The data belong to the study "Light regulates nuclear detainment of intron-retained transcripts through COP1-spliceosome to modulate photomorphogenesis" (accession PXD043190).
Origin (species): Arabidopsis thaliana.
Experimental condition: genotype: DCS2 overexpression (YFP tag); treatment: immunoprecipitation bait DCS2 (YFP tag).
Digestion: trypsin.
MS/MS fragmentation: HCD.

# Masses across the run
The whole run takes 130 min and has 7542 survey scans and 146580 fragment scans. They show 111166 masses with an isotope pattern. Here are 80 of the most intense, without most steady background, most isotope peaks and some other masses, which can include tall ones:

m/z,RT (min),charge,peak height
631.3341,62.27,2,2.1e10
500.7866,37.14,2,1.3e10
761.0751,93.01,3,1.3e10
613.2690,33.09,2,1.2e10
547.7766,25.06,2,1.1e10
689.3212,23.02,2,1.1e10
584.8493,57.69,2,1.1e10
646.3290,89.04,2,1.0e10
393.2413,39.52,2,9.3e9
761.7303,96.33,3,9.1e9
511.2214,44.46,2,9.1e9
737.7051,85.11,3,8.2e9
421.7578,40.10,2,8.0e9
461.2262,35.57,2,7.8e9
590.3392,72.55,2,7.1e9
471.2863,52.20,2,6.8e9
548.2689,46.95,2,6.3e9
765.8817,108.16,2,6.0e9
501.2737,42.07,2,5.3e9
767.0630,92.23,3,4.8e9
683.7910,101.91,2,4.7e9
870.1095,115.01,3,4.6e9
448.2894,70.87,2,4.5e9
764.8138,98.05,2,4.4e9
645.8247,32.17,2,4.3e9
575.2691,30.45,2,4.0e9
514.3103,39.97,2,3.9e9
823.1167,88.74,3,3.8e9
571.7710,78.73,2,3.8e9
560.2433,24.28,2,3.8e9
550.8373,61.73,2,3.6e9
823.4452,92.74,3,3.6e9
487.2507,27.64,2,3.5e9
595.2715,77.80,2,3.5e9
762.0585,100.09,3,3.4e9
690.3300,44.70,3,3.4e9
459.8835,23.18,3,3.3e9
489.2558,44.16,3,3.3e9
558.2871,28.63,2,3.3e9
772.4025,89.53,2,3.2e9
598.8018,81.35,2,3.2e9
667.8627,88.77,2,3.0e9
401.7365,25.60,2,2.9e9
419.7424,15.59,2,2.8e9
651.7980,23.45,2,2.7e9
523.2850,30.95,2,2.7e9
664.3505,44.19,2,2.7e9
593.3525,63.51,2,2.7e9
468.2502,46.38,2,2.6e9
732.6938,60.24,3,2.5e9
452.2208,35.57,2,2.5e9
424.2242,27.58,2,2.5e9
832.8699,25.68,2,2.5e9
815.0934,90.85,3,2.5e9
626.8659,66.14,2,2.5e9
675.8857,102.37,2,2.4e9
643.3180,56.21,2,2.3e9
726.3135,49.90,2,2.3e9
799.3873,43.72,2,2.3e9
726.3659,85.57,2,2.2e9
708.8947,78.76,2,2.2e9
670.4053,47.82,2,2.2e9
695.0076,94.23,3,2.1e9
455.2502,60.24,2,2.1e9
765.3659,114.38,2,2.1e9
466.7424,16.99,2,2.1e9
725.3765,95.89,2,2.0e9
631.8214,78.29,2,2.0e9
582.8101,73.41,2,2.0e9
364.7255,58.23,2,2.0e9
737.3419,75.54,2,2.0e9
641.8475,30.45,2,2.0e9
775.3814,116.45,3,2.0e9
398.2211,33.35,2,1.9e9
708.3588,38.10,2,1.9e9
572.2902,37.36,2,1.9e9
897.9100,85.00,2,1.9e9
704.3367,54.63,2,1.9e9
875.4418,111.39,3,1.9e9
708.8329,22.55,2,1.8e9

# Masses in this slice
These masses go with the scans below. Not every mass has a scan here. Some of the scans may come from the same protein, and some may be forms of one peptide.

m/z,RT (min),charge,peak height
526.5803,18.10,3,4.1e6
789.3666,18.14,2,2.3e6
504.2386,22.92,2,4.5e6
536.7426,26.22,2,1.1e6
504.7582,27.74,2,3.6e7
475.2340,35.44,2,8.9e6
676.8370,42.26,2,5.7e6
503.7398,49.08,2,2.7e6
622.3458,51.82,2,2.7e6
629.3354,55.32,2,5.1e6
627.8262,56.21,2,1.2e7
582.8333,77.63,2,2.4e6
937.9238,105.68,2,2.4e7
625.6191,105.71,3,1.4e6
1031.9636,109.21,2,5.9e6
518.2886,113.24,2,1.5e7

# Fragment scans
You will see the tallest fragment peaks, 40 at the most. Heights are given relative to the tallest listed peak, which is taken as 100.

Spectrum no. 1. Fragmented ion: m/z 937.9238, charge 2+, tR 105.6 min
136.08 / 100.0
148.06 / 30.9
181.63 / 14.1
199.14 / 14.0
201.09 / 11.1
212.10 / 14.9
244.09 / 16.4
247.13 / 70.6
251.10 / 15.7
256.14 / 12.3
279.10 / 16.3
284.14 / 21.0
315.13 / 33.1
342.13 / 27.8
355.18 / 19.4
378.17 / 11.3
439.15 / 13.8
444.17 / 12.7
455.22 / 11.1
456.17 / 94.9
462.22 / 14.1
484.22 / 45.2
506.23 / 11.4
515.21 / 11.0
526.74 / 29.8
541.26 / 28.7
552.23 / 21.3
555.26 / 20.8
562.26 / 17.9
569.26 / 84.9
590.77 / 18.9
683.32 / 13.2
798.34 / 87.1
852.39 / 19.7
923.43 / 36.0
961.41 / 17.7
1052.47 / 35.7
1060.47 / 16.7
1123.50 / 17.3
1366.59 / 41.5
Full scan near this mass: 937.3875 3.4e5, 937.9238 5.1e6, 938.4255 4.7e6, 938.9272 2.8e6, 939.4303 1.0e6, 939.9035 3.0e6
Proposed sequence: NPEDIPWAEAGADYVVE
Chance of being right: 99%
Assigned peaks: immonium Y (136.08); y1 (148.06); internal VV (199.14); internal AE (201.09); b2 (212.10); internal GAD (244.09); y2 (247.13); internal DY-CO (251.10); internal PW-CO (256.14); internal DY (279.10); internal PW (284.14); internal AGAD (315.13); internal PED (342.13); internal PWA (355.18); internal DYV (378.17); b4-NH3 (439.15); internal PEDI (455.22); b4 (456.17); internal PWAE (484.22); a5 (541.26); b5-NH3 (552.23); internal PWAEA (555.26); b5 (569.26); b7 (852.39); b8 (923.43); b9 (1052.47); b10 (1123.50); b13 (1366.59)

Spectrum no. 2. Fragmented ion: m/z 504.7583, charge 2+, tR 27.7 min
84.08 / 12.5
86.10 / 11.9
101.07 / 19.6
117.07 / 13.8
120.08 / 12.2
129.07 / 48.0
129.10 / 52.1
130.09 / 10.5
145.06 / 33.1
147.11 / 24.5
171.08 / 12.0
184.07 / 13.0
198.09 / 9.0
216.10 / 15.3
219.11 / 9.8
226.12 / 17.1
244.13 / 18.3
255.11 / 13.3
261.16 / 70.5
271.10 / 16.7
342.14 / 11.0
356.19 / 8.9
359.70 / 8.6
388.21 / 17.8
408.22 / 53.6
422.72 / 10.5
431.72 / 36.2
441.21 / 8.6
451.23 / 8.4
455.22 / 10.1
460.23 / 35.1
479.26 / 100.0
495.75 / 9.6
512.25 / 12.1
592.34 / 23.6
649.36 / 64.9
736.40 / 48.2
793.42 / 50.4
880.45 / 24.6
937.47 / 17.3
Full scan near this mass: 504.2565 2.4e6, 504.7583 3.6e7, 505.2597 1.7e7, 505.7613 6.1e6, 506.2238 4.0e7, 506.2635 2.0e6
Proposed sequence: AGSGSGIAFNK
Chance of being right: 99%
Assigned peaks: immonium K-NH3 (84.08); immonium L/I (86.10); a2 (101.07); internal GS-CO (117.07); immonium F (120.08); b2 (129.07); y1-H2O (129.10); y1-NH3 (130.09); internal GS (145.06); y1 (147.11); b3-H2O (198.09); b3 (216.10); internal AF (219.11); y2-NH3 (244.13); b4-H2O (255.11); y2 (261.16); b5-H2O (342.14); y7-H2O++ (359.70); y8-H2O++ (388.21); y3 (408.22); y9-H2O++ (431.72); y10-H2O++ (460.23); y4 (479.26); precursor-H2O++ (495.75); b7-H2O (512.25); y5 (592.34); y6 (649.36); y7 (736.40); y8 (793.42); y9 (880.45); y10 (937.47)

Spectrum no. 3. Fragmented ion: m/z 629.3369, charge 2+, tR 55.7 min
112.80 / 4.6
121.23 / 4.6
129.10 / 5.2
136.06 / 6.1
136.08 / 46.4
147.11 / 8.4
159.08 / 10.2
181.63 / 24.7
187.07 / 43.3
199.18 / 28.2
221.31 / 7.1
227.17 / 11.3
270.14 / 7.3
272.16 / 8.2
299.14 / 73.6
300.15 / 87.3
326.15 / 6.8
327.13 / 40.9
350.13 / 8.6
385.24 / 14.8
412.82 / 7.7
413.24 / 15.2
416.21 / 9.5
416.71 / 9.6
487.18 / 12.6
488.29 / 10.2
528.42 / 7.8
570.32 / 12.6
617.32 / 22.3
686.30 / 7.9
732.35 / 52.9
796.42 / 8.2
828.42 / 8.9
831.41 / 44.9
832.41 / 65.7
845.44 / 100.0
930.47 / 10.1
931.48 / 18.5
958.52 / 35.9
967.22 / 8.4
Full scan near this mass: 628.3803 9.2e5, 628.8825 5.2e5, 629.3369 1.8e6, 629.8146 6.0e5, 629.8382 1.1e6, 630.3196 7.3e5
Proposed sequence: GELIIDENQVK
Chance of being right: 99%
Assigned peaks: y1-H2O (129.10); y1 (147.11); a2 (159.08); b2 (187.07); internal LI-CO (199.18); internal LI (227.17); a3 (272.16); b3 (300.15); a4 (385.24); b4 (413.24); internal DENQ (487.18); y4 (488.29); y5 (617.32); y6 (732.35); y7-NH3 (828.42); y7 (845.44); y8 (958.52)

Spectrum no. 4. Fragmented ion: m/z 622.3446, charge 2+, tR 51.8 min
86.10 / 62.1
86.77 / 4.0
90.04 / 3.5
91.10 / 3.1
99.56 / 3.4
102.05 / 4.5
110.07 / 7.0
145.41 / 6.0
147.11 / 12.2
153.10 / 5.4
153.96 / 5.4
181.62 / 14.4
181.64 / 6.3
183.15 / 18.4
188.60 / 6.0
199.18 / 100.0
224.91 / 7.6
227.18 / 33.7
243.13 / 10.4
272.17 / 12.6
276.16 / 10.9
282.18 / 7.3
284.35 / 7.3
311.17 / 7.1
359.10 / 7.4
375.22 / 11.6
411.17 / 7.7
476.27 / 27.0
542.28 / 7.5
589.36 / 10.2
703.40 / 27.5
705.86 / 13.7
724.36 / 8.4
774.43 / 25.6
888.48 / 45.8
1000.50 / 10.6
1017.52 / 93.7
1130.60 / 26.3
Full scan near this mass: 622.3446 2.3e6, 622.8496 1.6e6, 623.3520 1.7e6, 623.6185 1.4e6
Proposed sequence: ILENANLTVEK
Chance of being right: 99%
Assigned peaks: immonium L/I (86.10); immonium E (102.05); y1 (147.11); a2 (199.18); b2 (227.18); internal LE (243.13); y2 (276.16); y3 (375.22); y4 (476.27); y5 (589.36); y6 (703.40); y7 (774.43); y8 (888.48); y9-NH3 (1000.50); y9 (1017.52); y10 (1130.60)

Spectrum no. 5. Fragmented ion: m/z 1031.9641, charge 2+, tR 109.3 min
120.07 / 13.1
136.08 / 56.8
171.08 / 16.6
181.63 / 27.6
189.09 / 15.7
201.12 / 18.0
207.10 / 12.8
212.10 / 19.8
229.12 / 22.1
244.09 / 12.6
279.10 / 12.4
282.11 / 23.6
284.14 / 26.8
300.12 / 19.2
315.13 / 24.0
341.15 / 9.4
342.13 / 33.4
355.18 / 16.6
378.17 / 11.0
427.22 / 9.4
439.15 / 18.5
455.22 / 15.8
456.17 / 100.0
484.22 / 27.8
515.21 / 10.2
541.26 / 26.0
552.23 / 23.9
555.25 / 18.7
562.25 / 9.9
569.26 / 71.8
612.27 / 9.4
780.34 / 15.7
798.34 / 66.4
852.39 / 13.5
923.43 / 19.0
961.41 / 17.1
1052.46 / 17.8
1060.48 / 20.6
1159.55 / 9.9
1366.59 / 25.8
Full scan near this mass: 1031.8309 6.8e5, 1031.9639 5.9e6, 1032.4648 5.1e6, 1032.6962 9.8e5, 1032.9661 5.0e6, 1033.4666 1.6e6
Against scan 1, this peptide measures about 188.08 Da heavier. Recurring here: that scan's b2, b4, b5, b7, b8, b9 and b13.
Proposed sequence: NPEDIPWAEAGADYVVEST
Chance of being right: 99%
Assigned peaks: y1 (120.07); immonium Y (136.08); y2-H2O (189.09); internal DI-CO (201.12); y2 (207.10); b2 (212.10); internal DI (229.12); internal GAD (244.09); internal DY (279.10); internal PW (284.14); internal AGAD (315.13); b3 (341.15); internal PED (342.13); internal PWA (355.18); internal DYV (378.17); b4-NH3 (439.15); internal PEDI (455.22); b4 (456.17); internal PWAE (484.22); a5 (541.26); b5-NH3 (552.23); internal PWAEA (555.25); b5 (569.26); internal PWAEAG (612.27); b7 (852.39); b8 (923.43); b9 (1052.46); b13 (1366.59)

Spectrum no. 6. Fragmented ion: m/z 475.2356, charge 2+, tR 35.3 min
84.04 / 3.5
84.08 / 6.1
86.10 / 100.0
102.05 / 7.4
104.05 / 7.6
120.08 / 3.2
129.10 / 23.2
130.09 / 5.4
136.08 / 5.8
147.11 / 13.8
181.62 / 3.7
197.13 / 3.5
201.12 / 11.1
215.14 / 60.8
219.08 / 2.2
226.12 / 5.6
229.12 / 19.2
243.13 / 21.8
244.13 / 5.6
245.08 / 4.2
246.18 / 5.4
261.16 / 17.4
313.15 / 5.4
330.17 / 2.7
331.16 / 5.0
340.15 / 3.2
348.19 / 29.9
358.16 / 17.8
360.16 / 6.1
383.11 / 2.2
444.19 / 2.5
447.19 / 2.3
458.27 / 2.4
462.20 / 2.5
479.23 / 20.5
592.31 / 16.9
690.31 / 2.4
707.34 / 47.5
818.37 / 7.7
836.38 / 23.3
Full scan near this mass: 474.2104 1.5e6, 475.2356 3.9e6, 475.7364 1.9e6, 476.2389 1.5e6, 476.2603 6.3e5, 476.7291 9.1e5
Proposed sequence: LEDLMSNK
Chance of being right: 99%
Assigned peaks: immonium E-H2O (84.04); immonium K-NH3 (84.08); immonium L/I (86.10); immonium E (102.05); immonium M (104.05); y1-H2O (129.10); y1-NH3 (130.09); y1 (147.11); internal DL-CO (201.12); a2 (215.14); internal MS (219.08); internal DL (229.12); b2 (243.13); y2-NH3 (244.13); internal ED (245.08); y2 (261.16); y3-H2O (330.17); y3-NH3 (331.16); b3-H2O (340.15); y3 (348.19); b3 (358.16); internal DLM (360.16); internal DLMS (447.19); y4-NH3 (462.20); y4 (479.23); y5 (592.31); y6-NH3 (690.31); y6 (707.34); y7-H2O (818.37); y7 (836.38)

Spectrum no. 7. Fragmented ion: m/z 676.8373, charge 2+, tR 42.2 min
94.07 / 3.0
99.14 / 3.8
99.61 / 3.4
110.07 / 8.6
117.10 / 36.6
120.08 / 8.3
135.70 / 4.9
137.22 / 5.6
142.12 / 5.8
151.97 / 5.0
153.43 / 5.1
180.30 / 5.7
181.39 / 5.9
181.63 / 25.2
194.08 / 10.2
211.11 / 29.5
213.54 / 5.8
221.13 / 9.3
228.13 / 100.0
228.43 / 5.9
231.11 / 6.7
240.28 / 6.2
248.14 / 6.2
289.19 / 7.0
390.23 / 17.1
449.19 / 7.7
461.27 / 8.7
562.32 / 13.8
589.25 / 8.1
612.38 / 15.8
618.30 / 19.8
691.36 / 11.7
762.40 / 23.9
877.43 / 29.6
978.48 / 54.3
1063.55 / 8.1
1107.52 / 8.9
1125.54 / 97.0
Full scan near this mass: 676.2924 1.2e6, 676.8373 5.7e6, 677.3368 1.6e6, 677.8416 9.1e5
Proposed sequence: VQFTDAETATAAK
Chance of being right: 99%
Assigned peaks: immonium F (120.08); b2-NH3 (211.11); b2 (228.13); y3 (289.19); y4 (390.23); y5 (461.27); y6 (562.32); y12-H2O++ (618.30); y7 (691.36); y8 (762.40); y9 (877.43); y10 (978.48); y11-H2O (1107.52); y11 (1125.54)

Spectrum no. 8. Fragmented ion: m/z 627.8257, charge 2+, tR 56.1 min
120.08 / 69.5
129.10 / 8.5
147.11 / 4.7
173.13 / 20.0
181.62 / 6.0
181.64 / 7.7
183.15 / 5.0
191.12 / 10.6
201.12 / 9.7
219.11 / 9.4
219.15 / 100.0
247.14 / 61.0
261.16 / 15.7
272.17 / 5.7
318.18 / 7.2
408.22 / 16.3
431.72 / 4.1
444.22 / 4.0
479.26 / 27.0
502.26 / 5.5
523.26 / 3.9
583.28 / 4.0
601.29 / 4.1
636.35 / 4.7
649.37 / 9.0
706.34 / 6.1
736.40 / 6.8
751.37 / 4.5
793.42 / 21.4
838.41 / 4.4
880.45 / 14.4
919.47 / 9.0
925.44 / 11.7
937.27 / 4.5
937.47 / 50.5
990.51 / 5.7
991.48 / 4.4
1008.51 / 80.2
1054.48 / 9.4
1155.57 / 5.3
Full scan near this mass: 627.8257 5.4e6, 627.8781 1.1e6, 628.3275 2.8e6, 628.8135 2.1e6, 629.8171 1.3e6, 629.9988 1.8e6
Relative to scan 2, the neutral mass is about 246.13 Da heavier. Recurring here: scan 2's y2, y3, y4, y6, y7, y8, y9 and y10.
Proposed sequence: VFAGSGSGIAFNK
Chance of being right: 99%
Assigned peaks: immonium F (120.08); y1-H2O (129.10); y1 (147.11); internal FA-CO (191.12); internal FA (219.11); a2 (219.15); b2 (247.14); y2 (261.16); b3 (318.18); y3 (408.22); y9-H2O++ (431.72); b5-H2O (444.22); y4 (479.26); y6 (649.37); y7 (736.40); y8 (793.42); y9 (880.45); y10-H2O (919.47); y10 (937.47); y11-NH3 (991.48); y11 (1008.51); y12 (1155.57)

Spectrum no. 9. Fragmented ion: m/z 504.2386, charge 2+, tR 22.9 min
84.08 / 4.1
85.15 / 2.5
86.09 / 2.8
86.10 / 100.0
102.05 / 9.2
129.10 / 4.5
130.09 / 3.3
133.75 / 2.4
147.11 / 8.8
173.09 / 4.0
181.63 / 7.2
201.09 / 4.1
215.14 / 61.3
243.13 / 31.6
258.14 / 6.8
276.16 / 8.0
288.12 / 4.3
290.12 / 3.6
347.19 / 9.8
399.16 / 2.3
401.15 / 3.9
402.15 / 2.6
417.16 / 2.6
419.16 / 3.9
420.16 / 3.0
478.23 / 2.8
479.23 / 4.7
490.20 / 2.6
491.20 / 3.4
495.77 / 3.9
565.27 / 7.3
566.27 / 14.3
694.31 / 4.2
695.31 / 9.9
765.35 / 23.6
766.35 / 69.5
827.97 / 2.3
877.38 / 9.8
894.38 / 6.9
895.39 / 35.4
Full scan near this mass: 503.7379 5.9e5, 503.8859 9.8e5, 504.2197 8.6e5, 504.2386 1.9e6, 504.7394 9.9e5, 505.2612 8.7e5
Proposed sequence: IEAESMAEK
Chance of being right: 99%
Assigned peaks: immonium K-NH3 (84.08); immonium L/I (86.10); immonium E (102.05); y1-H2O (129.10); y1-NH3 (130.09); y1 (147.11); internal EA-CO (173.09); internal EA (201.09); a2 (215.14); b2 (243.13); y2-H2O (258.14); y2 (276.16); internal AES (288.12); internal SMA (290.12); y3 (347.19); internal EAES (417.16); y4 (478.23); y5 (565.27); y6 (694.31); y7 (765.35); y8 (894.38)

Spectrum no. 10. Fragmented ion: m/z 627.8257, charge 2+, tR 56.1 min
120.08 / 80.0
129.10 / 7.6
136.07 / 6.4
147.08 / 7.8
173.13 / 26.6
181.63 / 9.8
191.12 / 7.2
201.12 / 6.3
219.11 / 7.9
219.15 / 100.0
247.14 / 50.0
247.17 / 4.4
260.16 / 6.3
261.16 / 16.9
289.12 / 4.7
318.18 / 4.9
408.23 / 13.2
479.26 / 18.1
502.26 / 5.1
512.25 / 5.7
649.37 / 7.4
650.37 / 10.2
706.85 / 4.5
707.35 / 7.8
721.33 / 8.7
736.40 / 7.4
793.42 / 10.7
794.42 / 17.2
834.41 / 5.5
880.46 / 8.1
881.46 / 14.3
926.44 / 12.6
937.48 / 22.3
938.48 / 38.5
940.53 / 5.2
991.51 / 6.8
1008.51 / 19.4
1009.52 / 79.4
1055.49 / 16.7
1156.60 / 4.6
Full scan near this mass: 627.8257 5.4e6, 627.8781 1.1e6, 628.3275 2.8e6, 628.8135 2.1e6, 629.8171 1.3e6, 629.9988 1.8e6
Same precursor as scan 8 and at about the same time. Recurring here: that scan's y3, y4, y6, y7, y8, y9, y10 and y11.
Proposed sequence: VFAGSGSGIAFNK
Chance of being right: 99%
Assigned peaks: immonium F (120.08); y1-H2O (129.10); internal FA-CO (191.12); internal FA (219.11); a2 (219.15); b2 (247.14); y2 (261.16); internal GSGS (289.12); b3 (318.18); y3 (408.23); y4 (479.26); y6 (649.37); y7 (736.40); y8 (793.42); y9 (880.46); y10 (937.48); y11 (1008.51)

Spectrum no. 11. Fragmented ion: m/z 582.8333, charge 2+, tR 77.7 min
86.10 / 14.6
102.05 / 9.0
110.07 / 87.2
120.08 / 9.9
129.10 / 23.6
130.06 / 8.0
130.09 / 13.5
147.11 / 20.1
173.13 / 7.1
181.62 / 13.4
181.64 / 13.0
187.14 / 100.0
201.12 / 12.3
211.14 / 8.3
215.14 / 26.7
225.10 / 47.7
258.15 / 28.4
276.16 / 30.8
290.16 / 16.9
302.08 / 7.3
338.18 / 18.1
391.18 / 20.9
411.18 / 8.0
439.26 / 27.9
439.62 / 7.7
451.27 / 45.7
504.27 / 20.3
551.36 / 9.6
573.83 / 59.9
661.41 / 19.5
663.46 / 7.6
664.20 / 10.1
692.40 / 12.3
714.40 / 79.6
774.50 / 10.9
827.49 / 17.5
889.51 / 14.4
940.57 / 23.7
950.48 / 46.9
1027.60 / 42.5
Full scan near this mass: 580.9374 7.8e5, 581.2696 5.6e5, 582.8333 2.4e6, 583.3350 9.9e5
Proposed sequence: HSLLPLLDEK
Chance of being right: 99%
Assigned peaks: immonium L/I (86.10); immonium E (102.05); immonium H (110.07); y1-H2O (129.10); y1-NH3 (130.09); y1 (147.11); internal SL-CO (173.13); internal SL (201.12); internal LP (211.14); b2 (225.10); y2-H2O (258.15); y2 (276.16); b3 (338.18); y3 (391.18); internal PLLD (439.26); b4 (451.27); y4 (504.27); precursor-H2O++ (573.83); b6 (661.41); y6 (714.40); y7 (827.49); b8 (889.51); y8 (940.57); y9 (1027.60)

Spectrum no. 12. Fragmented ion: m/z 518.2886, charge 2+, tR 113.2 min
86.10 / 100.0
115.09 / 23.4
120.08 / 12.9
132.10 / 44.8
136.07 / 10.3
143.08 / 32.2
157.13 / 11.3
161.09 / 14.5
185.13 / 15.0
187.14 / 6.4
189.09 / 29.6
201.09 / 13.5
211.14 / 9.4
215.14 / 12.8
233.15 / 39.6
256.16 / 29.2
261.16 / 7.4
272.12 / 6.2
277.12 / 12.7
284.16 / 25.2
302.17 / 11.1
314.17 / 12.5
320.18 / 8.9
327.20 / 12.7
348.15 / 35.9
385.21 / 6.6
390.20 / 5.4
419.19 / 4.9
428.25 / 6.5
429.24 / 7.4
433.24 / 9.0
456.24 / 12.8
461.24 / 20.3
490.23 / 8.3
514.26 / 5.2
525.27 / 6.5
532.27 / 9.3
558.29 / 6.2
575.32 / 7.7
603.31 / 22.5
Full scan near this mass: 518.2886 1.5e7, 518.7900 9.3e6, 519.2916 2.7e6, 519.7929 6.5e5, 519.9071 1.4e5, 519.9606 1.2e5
Proposed sequence: AALAEFISTL
Chance of being right: 99%
Assigned peaks: immonium L/I (86.10); a2 (115.09); immonium F (120.08); y1 (132.10); b2 (143.08); internal AL-CO (157.13); internal ST-CO (161.09); internal AL (185.13); internal ST (189.09); internal AE (201.09); y2-H2O (215.14); y2 (233.15); b3 (256.16); internal FI (261.16); internal EF (277.12); y3-H2O (302.17); internal LAE (314.17); y3 (320.18); b4 (327.20); internal AEF (348.15); internal ALAE (385.21); internal EFI (390.20); a5 (428.25); b5 (456.24); internal LAEF (461.24); a6 (575.32); b6 (603.31)

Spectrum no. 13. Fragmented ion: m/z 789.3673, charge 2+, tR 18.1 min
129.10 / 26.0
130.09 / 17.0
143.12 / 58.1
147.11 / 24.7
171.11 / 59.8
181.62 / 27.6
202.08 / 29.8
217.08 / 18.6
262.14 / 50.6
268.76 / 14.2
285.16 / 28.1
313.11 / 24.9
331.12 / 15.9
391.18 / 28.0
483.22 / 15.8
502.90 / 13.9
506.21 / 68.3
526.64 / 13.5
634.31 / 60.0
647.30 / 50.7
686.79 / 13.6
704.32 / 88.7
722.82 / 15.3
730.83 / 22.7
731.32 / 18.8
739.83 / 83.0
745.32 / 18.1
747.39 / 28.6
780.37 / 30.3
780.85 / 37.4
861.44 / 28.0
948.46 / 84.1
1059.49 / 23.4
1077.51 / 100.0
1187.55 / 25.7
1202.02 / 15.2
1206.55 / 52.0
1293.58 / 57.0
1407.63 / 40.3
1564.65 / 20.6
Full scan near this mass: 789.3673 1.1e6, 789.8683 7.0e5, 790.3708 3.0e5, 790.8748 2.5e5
Proposed sequence: VANSEESNLKDEDK
Chance of being right: 99%
Assigned peaks: y1-H2O (129.10); y1-NH3 (130.09); a2 (143.12); y1 (147.11); b2 (171.11); internal NS (202.08); internal SE (217.08); y2 (262.14); b3 (285.16); internal NSE-H2O (313.11); internal NSE (331.12); y3 (391.18); b5-H2O (483.22); y4 (506.21); y5 (634.31); y11++ (647.30); y12++ (704.32); y13-H2O++ (730.83); y13-NH3++ (731.32); y13++ (739.83); y6 (747.39); precursor-H2O++ (780.37); precursor-NH3++ (780.85); y7 (861.44); y8 (948.46); y9-H2O (1059.49); y9 (1077.51); b11 (1187.55); y10 (1206.55); y11 (1293.58); y12 (1407.63)

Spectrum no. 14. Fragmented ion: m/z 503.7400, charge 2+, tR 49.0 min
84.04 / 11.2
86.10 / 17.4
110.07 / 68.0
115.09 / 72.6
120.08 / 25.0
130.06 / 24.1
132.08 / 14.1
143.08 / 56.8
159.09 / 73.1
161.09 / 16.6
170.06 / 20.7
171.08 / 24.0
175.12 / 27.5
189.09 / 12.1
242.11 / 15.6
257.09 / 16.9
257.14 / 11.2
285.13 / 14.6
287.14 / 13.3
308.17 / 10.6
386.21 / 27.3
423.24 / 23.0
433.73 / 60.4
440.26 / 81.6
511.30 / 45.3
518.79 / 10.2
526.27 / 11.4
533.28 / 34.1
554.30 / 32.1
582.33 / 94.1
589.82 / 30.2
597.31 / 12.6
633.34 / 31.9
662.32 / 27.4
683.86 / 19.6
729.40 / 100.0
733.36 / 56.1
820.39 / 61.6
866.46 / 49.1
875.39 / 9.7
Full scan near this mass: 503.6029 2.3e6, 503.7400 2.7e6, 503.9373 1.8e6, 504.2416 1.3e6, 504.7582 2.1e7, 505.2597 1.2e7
Proposed sequence: WSAEFGGPR
Chance of being right: 99%
Assigned peaks: immonium E-H2O (84.04); immonium F (120.08); immonium W (159.09); y1 (175.12); y4 (386.21); y5 (533.28); y6 (662.32); y7 (733.36); y8 (820.39)

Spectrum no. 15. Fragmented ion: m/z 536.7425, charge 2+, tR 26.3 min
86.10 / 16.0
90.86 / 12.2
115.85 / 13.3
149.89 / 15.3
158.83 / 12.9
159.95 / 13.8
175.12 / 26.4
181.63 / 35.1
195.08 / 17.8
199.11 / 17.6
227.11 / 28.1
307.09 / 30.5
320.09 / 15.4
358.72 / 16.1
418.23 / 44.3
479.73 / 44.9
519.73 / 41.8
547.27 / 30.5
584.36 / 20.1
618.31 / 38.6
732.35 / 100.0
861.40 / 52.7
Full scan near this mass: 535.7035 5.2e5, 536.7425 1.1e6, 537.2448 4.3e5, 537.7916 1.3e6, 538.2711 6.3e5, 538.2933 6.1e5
Proposed sequence: NPENAEGWR
Chance of being right: 99%
Assigned peaks: y1 (175.12); b2-NH3 (195.08); internal PE-CO (199.11); internal PE (227.11); y3 (418.23); y8++ (479.73); y4 (547.27); y5 (618.31); y6 (732.35); y7 (861.40)

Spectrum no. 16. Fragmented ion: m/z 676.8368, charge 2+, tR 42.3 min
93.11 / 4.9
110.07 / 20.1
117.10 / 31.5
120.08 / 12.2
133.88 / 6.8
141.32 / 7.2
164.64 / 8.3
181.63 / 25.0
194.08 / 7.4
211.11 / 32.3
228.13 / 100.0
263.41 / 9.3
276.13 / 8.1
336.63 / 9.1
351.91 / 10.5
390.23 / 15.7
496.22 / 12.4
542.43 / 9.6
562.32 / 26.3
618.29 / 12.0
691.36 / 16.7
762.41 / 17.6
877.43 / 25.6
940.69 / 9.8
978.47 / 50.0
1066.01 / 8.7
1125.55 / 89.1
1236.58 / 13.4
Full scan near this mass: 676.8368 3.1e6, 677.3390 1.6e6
Same precursor as scan 7 and at about the same time. Recurring here: that scan's b2, y4, y6, y7, y9, y10 and y11.
Proposed sequence: VQFTDAETATAAK
Chance of being right: 99%
Assigned peaks: immonium F (120.08); b2-NH3 (211.11); b2 (228.13); y4 (390.23); y6 (562.32); y12-H2O++ (618.29); y7 (691.36); y9 (877.43); y10 (978.47); y11 (1125.55); y12-NH3 (1236.58)

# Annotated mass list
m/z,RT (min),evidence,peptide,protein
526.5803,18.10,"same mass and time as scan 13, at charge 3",VANSEESNLKDEDK,SLH domain-containing protein (A0A654G3J9)
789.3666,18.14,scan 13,VANSEESNLKDEDK,SLH domain-containing protein (A0A654G3J9)
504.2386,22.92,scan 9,IEAESMAEK,SLH domain-containing protein (A0A654G3J9)
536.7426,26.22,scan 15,NPENAEGWR,PEX5
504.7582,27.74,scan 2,AGSGSGIAFNK,TIP1-2
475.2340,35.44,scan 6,LEDLMSNK,SLH domain-containing protein (A0A654G3J9)
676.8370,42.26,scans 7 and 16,VQFTDAETATAAK,hypothetical protein (A0A7G2FK42)
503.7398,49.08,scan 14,WSAEFGGPR,MDC12.19
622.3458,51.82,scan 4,ILENANLTVEK,ISE2
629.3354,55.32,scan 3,GELIIDENQVK,PEX5
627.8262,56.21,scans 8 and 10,VFAGSGSGIAFNK,TIP1-2
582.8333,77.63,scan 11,HSLLPLLDEK,ISE2
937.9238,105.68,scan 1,NPEDIPWAEAGADYVVE,GAPC1
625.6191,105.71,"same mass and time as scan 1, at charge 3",NPEDIPWAEAGADYVVE,GAPC1
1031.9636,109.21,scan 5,NPEDIPWAEAGADYVVEST,GAPC1
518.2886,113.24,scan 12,AALAEFISTL,TIP1-2 (or a close relative)

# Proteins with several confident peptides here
- Scans 1 and 5: 2 peptides of Glyceraldehyde-3-phosphate dehydrogenase GAPC1, cytosolic (GAPC1, P25858). These scans cover residues 85-103 of its 338 residues.
- Scans 2, 8, 10 and 12: 3 peptides of Aquaporin TIP1-2 (TIP1-2, Q41963). These scans cover residues 23-32 and 35-47 of its 253 residues. 1 of the peptides could also come from a close relative.
- Scans 3 and 15: 2 peptides of Peroxisome biogenesis protein 5 (PEX5, Q9FMA3). These scans cover residues 330-340 and 487-495 of its 728 residues.
- Scans 4 and 11: 2 peptides of DExH-box ATP-dependent RNA helicase DExH15 chloroplastic (ISE2, B9DFG3). These scans cover residues 346-355 and 945-955 of its 1171 residues.
- Scans 6, 9 and 13: 3 peptides of SLH domain-containing protein (AN1_LOCUS23128, A0A654G3J9). These scans cover residues 149-162, 643-651 and 735-742 of its 946 residues.